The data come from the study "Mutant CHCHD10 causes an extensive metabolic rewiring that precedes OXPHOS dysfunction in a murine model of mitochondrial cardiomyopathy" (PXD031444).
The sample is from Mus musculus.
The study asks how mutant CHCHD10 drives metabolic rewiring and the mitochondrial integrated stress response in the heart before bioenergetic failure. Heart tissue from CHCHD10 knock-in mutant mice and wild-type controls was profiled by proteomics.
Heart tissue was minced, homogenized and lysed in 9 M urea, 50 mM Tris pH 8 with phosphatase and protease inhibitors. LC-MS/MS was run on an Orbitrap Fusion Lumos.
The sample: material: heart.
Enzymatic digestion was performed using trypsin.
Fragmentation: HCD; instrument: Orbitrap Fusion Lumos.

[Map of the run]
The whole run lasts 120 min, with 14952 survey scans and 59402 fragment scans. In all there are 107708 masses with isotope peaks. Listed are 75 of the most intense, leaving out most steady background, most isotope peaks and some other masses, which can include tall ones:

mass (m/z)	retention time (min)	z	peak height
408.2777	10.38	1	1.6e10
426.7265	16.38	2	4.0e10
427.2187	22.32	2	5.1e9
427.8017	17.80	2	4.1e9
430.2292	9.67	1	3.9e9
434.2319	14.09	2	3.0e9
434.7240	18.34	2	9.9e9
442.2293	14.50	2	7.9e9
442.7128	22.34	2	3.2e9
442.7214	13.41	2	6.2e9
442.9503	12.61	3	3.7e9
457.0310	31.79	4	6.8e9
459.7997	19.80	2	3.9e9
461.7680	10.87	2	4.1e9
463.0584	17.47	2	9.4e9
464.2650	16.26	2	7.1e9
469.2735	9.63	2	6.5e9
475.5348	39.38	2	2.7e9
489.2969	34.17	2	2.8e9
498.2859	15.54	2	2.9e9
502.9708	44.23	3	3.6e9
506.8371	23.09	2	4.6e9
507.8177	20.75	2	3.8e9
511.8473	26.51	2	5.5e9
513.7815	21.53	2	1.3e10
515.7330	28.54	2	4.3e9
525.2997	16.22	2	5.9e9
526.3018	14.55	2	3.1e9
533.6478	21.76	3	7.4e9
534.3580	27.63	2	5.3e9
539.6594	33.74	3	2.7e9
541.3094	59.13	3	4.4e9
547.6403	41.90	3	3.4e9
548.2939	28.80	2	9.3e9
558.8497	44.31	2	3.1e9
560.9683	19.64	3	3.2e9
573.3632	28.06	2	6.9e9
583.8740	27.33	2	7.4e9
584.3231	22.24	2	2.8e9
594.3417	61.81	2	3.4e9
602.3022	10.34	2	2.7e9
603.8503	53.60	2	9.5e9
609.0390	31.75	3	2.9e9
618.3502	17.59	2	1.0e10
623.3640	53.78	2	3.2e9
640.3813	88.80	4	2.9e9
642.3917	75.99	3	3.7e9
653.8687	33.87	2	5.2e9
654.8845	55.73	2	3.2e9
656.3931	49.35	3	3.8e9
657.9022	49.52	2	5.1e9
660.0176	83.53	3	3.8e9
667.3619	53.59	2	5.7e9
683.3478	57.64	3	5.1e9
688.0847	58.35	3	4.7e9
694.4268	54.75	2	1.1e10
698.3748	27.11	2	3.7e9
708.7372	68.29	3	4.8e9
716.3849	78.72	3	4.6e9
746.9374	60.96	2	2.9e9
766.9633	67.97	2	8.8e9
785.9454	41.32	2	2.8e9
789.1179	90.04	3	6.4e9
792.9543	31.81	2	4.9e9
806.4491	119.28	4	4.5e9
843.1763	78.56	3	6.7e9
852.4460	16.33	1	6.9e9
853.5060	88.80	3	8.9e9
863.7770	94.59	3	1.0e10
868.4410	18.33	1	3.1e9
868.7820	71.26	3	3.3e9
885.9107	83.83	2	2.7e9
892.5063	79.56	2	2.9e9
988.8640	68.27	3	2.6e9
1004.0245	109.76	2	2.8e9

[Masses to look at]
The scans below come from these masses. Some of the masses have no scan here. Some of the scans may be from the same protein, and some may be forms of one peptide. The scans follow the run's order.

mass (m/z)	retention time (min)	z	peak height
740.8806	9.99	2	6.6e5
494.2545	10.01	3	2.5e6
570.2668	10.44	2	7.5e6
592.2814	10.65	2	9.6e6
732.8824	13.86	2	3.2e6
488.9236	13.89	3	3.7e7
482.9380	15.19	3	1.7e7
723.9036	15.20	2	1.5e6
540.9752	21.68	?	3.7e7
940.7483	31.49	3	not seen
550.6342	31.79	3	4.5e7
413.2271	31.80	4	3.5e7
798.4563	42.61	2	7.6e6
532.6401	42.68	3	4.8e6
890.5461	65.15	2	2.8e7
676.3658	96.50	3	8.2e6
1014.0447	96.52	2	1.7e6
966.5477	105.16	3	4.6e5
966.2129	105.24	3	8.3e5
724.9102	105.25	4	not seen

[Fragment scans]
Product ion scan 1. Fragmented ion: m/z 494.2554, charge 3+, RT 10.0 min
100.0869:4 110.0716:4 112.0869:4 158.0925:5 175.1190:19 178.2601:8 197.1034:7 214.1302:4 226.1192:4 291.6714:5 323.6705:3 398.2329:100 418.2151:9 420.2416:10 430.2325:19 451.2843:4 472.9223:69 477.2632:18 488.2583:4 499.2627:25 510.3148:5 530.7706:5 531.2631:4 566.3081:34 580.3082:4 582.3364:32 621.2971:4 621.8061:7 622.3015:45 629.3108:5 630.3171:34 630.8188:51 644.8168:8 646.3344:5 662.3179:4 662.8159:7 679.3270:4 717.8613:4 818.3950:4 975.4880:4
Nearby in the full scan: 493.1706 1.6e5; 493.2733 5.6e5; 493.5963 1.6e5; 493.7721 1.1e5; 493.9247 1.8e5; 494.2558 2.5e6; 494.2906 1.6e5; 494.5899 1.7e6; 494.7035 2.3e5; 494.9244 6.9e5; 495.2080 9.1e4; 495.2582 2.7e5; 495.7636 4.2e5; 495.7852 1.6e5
Call: (+304.21)-DSDGRPQVM(+15.99)R - 0.99
Labelled peaks: 112.0869 immonium R-NH3, 158.0925 y1-NH3, 175.1190 y1, 291.6714 y5-CH4SO++, 323.6705 y5++, 398.2329 y7-CH4SO++, 418.2151 b5++, 420.2416 b1, 430.2325 y7++, 472.9223 parent-CH4SO+++, 499.2627 y9-CH4SO++, 530.7706 b7++, 531.2631 y9++, 580.3082 b8++, 582.3364 y5-CH4SO, 622.3015 b3, 629.3108 y5-NH3, 644.8168 b9-H2O++, 646.3344 y5, 679.3270 b4, 818.3950 b5-NH3

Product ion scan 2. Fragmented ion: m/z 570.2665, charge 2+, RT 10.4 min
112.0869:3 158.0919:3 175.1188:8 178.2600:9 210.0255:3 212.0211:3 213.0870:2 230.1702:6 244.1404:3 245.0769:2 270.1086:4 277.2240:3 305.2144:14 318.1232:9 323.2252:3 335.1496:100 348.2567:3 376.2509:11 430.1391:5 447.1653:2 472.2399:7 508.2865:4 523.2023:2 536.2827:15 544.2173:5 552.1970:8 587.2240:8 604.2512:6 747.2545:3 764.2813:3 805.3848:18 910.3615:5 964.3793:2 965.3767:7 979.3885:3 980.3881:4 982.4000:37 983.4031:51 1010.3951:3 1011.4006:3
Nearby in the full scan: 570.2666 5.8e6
Call: (+304.21)-AC(+57.02)PGDC(+57.02)R - 0.98
Labelled peaks: 112.0869 immonium R-NH3, 158.0919 y1-NH3, 175.1188 y1, 270.1086 int PGD, 305.2144 tag ion, 318.1232 y2-NH3, 335.1496 y2, 348.2567 a1, 376.2509 b1, 430.1391 int C(+57.02)PGD, 508.2865 a2, 536.2827 b2, 587.2240 y5-NH3, 604.2512 y5, 747.2545 y6-NH3, 764.2813 y6, 805.3848 b5

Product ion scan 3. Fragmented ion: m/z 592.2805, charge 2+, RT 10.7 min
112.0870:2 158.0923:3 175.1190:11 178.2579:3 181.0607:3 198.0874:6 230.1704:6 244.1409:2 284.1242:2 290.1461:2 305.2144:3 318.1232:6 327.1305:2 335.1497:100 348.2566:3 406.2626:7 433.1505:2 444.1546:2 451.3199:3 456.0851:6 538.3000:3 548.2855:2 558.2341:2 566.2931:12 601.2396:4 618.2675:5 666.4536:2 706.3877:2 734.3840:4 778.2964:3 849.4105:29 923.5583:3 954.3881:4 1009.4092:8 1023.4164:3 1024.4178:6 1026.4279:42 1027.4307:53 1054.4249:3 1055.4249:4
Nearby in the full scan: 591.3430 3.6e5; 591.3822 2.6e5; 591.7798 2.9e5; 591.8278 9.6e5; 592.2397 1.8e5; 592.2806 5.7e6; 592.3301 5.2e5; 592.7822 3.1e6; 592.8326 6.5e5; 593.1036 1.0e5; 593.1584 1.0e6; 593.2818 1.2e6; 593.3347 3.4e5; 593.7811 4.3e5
Call: (+304.21)-TC(+57.02)PADC(+57.02)R - 0.99
Labelled peaks: 112.0870 immonium R-NH3, 158.0923 y1-NH3, 175.1190 y1, 284.1242 int PAD, 305.2144 tag ion, 318.1232 y2-NH3, 335.1497 y2, 406.2626 b1, 433.1505 y3-NH3, 444.1546 int C(+57.02)PAD, 538.3000 a2, 548.2855 b2-H2O, 566.2931 b2, 601.2396 y5-NH3, 618.2675 y5, 706.3877 a4, 734.3840 b4, 778.2964 y6, 849.4105 b5

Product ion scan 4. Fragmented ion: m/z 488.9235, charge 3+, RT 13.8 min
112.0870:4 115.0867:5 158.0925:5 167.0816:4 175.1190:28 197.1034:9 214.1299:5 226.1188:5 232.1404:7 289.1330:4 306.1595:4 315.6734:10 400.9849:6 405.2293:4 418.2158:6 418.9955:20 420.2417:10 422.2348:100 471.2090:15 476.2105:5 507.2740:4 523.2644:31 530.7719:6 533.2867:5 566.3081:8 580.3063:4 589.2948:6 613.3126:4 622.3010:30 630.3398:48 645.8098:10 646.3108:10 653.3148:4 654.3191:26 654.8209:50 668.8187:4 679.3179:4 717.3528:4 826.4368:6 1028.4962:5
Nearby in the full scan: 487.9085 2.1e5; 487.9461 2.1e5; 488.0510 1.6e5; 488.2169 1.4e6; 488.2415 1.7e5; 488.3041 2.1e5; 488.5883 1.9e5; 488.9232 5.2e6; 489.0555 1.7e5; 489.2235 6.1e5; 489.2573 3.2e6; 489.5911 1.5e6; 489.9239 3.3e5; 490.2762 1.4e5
Compared with scan 1, this peptide measures about 16.00 Da lighter. Recurring here: that scan's b1, b3, b4, b5++, b7++, b8++ and y1. Shifted by that mass, divided by the ion's charge: that scan's y5 to 630.3398, y5++ to 315.6734, y7++ to 422.2348, y9++ to 523.2644.
Call: (+304.21)-DSDGRPQVMR - 0.99
Labelled peaks: 112.0870 immonium R-NH3, 158.0925 y1-NH3, 175.1190 y1, 214.1299 int GR, 226.1188 int PQ, 289.1330 y2-NH3, 306.1595 y2, 315.6734 y5++, 405.2293 y3, 418.2158 b5++, 420.2417 b1, 422.2348 y7++, 507.2740 b2, 523.2644 y9++, 530.7719 b7++, 533.2867 y4, 580.3063 b8++, 613.3126 y5-NH3, 622.3010 b3, 630.3398 y5, 679.3179 b4, 826.4368 y7-NH3, 1028.4962 y9-NH3

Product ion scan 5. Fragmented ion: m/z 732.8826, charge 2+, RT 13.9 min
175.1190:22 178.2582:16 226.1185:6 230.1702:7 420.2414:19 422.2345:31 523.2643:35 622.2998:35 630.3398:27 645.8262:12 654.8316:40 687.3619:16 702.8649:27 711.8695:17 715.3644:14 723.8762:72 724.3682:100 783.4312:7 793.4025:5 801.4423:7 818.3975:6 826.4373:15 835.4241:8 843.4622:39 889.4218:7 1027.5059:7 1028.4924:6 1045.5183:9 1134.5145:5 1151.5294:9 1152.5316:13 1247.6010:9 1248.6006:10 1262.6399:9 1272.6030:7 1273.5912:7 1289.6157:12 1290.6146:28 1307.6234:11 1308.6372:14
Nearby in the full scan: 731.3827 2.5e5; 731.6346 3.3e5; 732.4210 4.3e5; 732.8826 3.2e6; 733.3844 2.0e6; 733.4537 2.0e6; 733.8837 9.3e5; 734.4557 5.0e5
Same neutral mass as scan 4, in a different charge state and at about the same time. The peaks in common include scan 4's b1, b3, y1, y5, y7++ and y9++.
Call: (+304.21)-DSDGRPQVMR - 0.90
Labelled peaks: 175.1190 y1, 226.1185 int PQ, 420.2414 b1, 422.2345 y7++, 523.2643 y9++, 622.2998 b3, 630.3398 y5, 645.8262 b9++, 723.8762 parent-H2O++, 724.3682 parent-NH3++, 818.3975 b5-NH3, 826.4373 y7-NH3, 835.4241 b5, 843.4622 y7, 1027.5059 y9-H2O, 1028.4924 y9-NH3, 1045.5183 y9

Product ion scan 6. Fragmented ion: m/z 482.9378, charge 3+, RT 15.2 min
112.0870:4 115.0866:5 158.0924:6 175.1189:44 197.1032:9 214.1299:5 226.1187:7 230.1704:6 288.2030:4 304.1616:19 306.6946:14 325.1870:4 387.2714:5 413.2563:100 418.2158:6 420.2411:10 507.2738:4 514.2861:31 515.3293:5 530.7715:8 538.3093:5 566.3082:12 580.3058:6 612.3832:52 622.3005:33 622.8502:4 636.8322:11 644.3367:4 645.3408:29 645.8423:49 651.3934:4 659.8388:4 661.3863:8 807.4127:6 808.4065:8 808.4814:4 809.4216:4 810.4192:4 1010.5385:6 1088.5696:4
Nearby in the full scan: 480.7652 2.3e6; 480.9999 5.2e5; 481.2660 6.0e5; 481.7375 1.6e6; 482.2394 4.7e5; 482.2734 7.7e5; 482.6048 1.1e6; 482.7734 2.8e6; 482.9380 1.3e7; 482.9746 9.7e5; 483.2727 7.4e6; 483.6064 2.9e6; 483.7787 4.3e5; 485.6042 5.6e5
Call: (+304.21)-DSDGRPQVIR - 0.99
Labelled peaks: 112.0870 immonium R-NH3, 158.0924 y1-NH3, 175.1189 y1, 214.1299 int GR, 226.1187 int PQ, 288.2030 y2, 306.6946 y5++, 325.1870 int PQV, 387.2714 y3, 413.2563 y7++, 418.2158 b5++, 420.2411 b1, 507.2738 b2, 514.2861 y9++, 515.3293 y4, 530.7715 b7++, 580.3058 b8++, 612.3832 y5, 622.3005 b3, 808.4814 y7-NH3, 1010.5385 y9-NH3

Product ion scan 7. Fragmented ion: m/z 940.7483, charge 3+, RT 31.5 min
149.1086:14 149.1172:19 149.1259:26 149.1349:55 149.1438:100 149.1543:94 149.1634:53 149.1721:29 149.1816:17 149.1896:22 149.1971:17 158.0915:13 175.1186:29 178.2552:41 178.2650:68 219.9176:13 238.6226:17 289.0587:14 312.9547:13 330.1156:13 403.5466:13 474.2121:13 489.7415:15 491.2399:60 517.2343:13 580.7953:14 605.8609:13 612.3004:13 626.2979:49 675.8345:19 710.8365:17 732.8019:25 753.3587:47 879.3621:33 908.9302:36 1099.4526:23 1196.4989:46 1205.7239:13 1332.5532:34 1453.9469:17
Call: (+304.21)-GRC(+57.02)ENGLC(+57.02)VC(+57.02)NPGYSGEDC(+57.02)GVR - 0.90
Labelled peaks: 158.0915 y1-NH3, 175.1186 y1, 474.2121 y4-NH3, 489.7415 b6++, 491.2399 y4, 626.2979 b8++, 675.8345 b9++, 879.3621 y8, 1099.4526 y10, 1196.4989 y11

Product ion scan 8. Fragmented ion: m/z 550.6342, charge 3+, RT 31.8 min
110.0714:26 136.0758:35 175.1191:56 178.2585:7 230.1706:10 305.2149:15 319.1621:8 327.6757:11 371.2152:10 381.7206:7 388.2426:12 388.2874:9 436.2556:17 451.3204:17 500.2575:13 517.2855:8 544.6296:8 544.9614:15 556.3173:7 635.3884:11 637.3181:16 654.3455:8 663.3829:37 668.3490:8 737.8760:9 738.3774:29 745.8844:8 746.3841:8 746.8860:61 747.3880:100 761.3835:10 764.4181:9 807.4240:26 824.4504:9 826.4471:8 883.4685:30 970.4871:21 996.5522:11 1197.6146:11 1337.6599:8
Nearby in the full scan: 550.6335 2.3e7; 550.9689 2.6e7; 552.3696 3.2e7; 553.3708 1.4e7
Call: (+304.21)-MNLYGLHEGRR - 0.99
Labelled peaks: 110.0714 immonium H, 136.0758 immonium Y, 175.1191 y1, 305.2149 tag ion, 319.1621 y5-NH3++, 327.6757 y5++, 371.2152 y3-NH3, 388.2426 y3, 436.2556 b1, 500.2575 y4-NH3, 517.2855 y4, 544.6296 parent-H2O+++, 544.9614 parent-NH3+++, 635.3884 a3, 637.3181 y5-NH3, 654.3455 y5, 663.3829 b3, 807.4240 y7-NH3, 824.4504 y7, 826.4471 b4, 883.4685 b5, 970.4871 y8-NH3, 996.5522 b6, 1197.6146 y10-NH3

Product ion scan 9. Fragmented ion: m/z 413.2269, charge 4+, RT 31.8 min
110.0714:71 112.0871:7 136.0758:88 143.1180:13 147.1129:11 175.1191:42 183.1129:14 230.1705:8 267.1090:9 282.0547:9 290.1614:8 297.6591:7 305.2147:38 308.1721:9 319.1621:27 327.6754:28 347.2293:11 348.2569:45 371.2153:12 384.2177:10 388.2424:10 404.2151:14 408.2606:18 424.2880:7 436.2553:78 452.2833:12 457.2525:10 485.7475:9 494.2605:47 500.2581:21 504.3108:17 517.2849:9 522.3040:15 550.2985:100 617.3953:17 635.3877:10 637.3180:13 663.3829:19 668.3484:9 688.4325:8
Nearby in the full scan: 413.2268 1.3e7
Same neutral mass as scan 8, in a different charge state and at about the same time. Shared peaks include scan 8's b1, b3, y1, y3, y4 and y5++.
Call: (+304.21)-MNLYGLHEGRR - 0.99
Labelled peaks: 110.0714 immonium H, 112.0871 immonium R-NH3, 136.0758 immonium Y, 175.1191 y1, 267.1090 int HE, 305.2147 tag ion, 308.1721 int GLH, 319.1621 y5-NH3++, 327.6754 y5++, 371.2153 y3-NH3, 384.2177 y6++, 388.2424 y3, 404.2151 y7-NH3++, 408.2606 a1, 436.2553 b1, 485.7475 y8-NH3++, 494.2605 y8++, 500.2581 y4-NH3, 517.2849 y4, 522.3040 a2, 550.2985 b2, 635.3877 a3, 637.3180 y5-NH3, 663.3829 b3

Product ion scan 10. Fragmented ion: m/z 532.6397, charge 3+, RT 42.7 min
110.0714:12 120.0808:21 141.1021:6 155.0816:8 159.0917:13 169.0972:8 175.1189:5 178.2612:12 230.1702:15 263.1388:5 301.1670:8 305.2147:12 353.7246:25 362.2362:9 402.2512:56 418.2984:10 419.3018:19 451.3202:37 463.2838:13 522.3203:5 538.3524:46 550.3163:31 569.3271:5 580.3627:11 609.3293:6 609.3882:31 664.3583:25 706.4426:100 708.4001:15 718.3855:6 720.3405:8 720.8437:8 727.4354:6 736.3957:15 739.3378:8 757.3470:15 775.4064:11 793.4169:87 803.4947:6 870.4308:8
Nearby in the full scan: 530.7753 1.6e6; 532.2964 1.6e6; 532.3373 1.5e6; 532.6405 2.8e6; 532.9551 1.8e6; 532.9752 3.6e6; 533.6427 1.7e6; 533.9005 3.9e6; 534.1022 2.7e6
Call: (+304.21)-GTSWGPPASK(+304.21) - 0.99
Labelled peaks: 141.1021 int PA-CO, 155.0816 int GP, 159.0917 immonium W, 169.0972 int PA, 305.2147 tag ion, 353.7246 y4++, 362.2362 b1, 402.2512 y5++, 451.3202 y1, 463.2838 b2, 522.3203 a3, 538.3524 y2, 550.3163 b3, 609.3293 y9-NH3++, 609.3882 y3, 706.4426 y4, 708.4001 a4, 718.3855 b4-H2O, 736.3957 b4, 775.4064 b5-H2O, 793.4169 b5, 803.4947 y5

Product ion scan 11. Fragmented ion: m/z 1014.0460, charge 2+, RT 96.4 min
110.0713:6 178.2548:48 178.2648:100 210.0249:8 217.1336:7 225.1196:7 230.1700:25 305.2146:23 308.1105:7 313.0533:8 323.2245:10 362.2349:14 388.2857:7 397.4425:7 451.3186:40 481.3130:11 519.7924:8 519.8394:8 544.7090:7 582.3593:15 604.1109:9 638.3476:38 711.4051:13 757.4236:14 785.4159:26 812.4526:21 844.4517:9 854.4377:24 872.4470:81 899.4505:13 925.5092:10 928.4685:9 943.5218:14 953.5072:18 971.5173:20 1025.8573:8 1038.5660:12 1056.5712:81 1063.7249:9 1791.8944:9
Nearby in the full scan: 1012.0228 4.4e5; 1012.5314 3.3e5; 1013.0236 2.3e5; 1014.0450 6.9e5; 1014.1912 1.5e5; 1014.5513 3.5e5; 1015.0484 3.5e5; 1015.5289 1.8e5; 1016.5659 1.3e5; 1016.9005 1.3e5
Call: (+304.21)-GFEFSVPFTEMK(+304.21) - 0.99
Labelled peaks: 305.2146 tag ion, 362.2349 b1, 451.3186 y1, 481.3130 a2, 582.3593 y2, 638.3476 b3, 711.4051 y3, 757.4236 a4, 785.4159 b4, 812.4526 y4, 844.4517 a5, 854.4377 b5-H2O, 872.4470 b5, 943.5218 a6, 953.5072 b6-H2O, 971.5173 b6, 1038.5660 y6-H2O, 1056.5712 y6

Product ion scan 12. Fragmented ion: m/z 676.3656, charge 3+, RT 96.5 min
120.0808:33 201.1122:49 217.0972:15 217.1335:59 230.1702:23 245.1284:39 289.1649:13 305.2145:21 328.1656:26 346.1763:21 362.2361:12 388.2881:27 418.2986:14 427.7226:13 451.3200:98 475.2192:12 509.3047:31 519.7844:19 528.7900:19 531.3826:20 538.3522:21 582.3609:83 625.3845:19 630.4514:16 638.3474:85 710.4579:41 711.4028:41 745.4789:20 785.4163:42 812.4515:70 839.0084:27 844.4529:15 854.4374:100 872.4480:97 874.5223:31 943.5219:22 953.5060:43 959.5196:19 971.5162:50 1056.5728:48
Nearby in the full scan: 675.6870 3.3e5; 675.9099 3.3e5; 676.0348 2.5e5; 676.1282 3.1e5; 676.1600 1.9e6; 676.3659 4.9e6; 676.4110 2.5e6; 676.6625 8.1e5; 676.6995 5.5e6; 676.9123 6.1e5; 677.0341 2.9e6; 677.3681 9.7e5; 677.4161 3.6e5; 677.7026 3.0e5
Same neutral mass as scan 11, in a different charge state and at about the same time. The peaks in common include scan 11's b4, b5, b6, y1, y2, y3, y4 and y6.
Call: (+304.21)-GFEFSVPFTEMK(+304.21) - 0.99
Labelled peaks: 120.0808 immonium F, 217.1335 int PF-CO, 245.1284 int PF, 305.2145 tag ion, 328.1656 int PFT-H2O, 346.1763 int PFT, 362.2361 b1, 451.3200 y1, 475.2192 int PFTE, 509.3047 b2, 519.7844 y6-H2O++, 528.7900 y6++, 582.3609 y2, 638.3474 b3, 711.4028 y3, 785.4163 b4, 812.4515 y4, 844.4529 a5, 854.4374 b5-H2O, 872.4480 b5, 943.5219 a6, 953.5060 b6-H2O, 959.5196 y5, 971.5162 b6, 1056.5728 y6
Likely also present: (+304.21)-IIVDELK(+304.21)QEVISTSSK(+304.21)/4 at m/z 676.16, with 531.3826 b2, 538.3522 y2, 625.3845 y3, 630.4514 b3, 745.4789 b4, 874.5223 b5

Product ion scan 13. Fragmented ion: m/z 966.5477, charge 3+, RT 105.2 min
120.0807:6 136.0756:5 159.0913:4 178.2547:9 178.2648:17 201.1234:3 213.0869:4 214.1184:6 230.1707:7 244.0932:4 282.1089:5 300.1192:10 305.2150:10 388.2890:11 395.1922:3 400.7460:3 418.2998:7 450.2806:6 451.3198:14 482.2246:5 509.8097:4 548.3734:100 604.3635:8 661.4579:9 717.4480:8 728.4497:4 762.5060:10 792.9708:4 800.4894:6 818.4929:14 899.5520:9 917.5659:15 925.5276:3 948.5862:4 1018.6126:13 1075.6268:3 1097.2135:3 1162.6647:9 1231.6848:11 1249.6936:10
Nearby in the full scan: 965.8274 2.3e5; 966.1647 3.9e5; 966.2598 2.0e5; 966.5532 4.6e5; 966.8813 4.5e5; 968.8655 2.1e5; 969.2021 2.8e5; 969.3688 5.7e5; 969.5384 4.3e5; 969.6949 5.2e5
Call: (+304.21)-LGELTVTGSSPDSLSLSWTIPK(+304.21) picked at isotope +1 - 0.99
Labelled peaks: 159.0913 immonium W, 201.1234 int TV, 213.0869 int PD, 282.1089 int SPD-H2O, 300.1192 int SPD, 305.2150 tag ion, 418.2998 b1, 451.3198 y1, 548.3734 y2, 604.3635 b3, 661.4579 y3, 717.4480 b4, 762.5060 y4, 800.4894 b5-H2O, 818.4929 b5, 899.5520 b6-H2O, 917.5659 b6, 948.5862 y5, 1018.6126 b7, 1075.6268 b8, 1162.6647 b9, 1231.6848 b10-H2O, 1249.6936 b10

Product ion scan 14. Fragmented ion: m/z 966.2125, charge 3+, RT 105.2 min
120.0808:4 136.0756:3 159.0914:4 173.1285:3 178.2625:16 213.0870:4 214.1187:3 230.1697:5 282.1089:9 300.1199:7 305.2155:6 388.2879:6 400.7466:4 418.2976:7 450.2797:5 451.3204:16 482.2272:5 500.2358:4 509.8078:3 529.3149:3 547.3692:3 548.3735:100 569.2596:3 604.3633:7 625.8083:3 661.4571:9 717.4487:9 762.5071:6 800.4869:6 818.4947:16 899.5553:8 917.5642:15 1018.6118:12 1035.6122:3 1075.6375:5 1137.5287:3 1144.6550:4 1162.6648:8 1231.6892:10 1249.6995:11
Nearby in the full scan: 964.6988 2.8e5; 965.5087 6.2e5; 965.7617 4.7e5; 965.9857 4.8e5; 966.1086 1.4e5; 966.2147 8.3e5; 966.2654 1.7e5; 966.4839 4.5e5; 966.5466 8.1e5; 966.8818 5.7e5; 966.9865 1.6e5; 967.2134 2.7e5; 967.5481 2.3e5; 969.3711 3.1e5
Call: (+304.21)-LGELTVTGSSPDSLSLSWTIPK(+304.21) - 0.99
Labelled peaks: 159.0914 immonium W, 213.0870 int PD, 282.1089 int SPD-H2O, 300.1199 int SPD, 305.2155 tag ion, 418.2976 b1, 451.3204 y1, 500.2358 int PDSLS, 548.3735 y2, 604.3633 b3, 661.4571 y3, 717.4487 b4, 762.5071 y4, 800.4869 b5-H2O, 818.4947 b5, 899.5553 b6-H2O, 917.5642 b6, 1018.6118 b7, 1035.6122 y6, 1075.6375 b8, 1144.6550 b9-H2O, 1162.6648 b9, 1231.6892 b10-H2O, 1249.6995 b10

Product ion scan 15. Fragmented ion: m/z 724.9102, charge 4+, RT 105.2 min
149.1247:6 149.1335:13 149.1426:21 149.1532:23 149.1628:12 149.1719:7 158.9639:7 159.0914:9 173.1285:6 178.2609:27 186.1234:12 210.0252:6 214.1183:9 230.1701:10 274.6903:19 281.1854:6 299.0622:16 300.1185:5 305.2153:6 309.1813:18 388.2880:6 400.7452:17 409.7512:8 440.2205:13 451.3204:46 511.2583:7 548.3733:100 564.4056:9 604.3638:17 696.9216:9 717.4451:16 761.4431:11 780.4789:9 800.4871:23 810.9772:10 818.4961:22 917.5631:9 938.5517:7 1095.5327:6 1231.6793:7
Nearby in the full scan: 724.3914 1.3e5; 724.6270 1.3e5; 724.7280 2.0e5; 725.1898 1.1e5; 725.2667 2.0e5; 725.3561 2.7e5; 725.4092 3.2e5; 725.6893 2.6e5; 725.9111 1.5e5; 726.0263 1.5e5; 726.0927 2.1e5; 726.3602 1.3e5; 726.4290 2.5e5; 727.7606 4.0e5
Same neutral mass as scan 14, at another charge and at about the same time. The peaks in common include that scan's b3, b4, b5, b6, y1 and y2.
Call: (+304.21)-LGELTVTGSSPDSLSLSWTIPK(+304.21) - 0.90
Labelled peaks: 159.0914 immonium W, 274.6903 y2++, 300.1185 int SPD, 305.2153 tag ion, 451.3204 y1, 548.3733 y2, 604.3638 b3, 717.4451 b4, 800.4871 b5-H2O, 818.4961 b5, 917.5631 b6, 1231.6793 b10-H2O

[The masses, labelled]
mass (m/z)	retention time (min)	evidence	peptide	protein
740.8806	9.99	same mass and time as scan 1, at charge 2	(+304.21)-DSDGRPQVM(+15.99)R	Tnxb
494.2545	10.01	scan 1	(+304.21)-DSDGRPQVM(+15.99)R	Tnxb
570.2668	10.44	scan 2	(+304.21)-AC(+57.02)PGDC(+57.02)R	Tnxb
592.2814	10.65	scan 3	(+304.21)-TC(+57.02)PADC(+57.02)R	Tnxb
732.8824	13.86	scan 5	(+304.21)-DSDGRPQVMR	Tnxb
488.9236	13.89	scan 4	(+304.21)-DSDGRPQVMR	Tnxb
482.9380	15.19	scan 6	(+304.21)-DSDGRPQVIR	Tnxb
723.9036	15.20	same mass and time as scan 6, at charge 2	(+304.21)-DSDGRPQVIR	Tnxb
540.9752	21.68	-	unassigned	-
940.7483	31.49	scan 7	(+304.21)-GRC(+57.02)ENGLC(+57.02)VC(+57.02)NPGYSGEDC(+57.02)GVR	Tnxb
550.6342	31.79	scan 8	(+304.21)-MNLYGLHEGRR	Tnxb
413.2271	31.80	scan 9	(+304.21)-MNLYGLHEGRR	Tnxb
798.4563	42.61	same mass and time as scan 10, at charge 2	(+304.21)-GTSWGPPASK(+304.21)	Tnxb
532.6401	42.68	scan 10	(+304.21)-GTSWGPPASK(+304.21)	Tnxb
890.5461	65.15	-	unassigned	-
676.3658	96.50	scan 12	(+304.21)-GFEFSVPFTEMK(+304.21)	Tnxb
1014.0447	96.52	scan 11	(+304.21)-GFEFSVPFTEMK(+304.21)	Tnxb
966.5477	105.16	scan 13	(+304.21)-LGELTVTGSSPDSLSLSWTIPK(+304.21) picked at isotope +1	Tnxb
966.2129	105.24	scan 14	(+304.21)-LGELTVTGSSPDSLSLSWTIPK(+304.21)	Tnxb
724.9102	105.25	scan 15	(+304.21)-LGELTVTGSSPDSLSLSWTIPK(+304.21)	Tnxb

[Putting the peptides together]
- Scans 1, 2, 3, 4, 5, 6, 7, 8, 9, 10, 11, 12, 13, 14 and 15: 9 peptides of Tenascin XB (Tnxb, A0A5F8MPH8). These scans cover residues 275-296, 483-489, 607-613, 812-821, 2453-2462, 2483-2493, 2633-2654, 2666-2675 and 4332-4343 of its 4356 residues.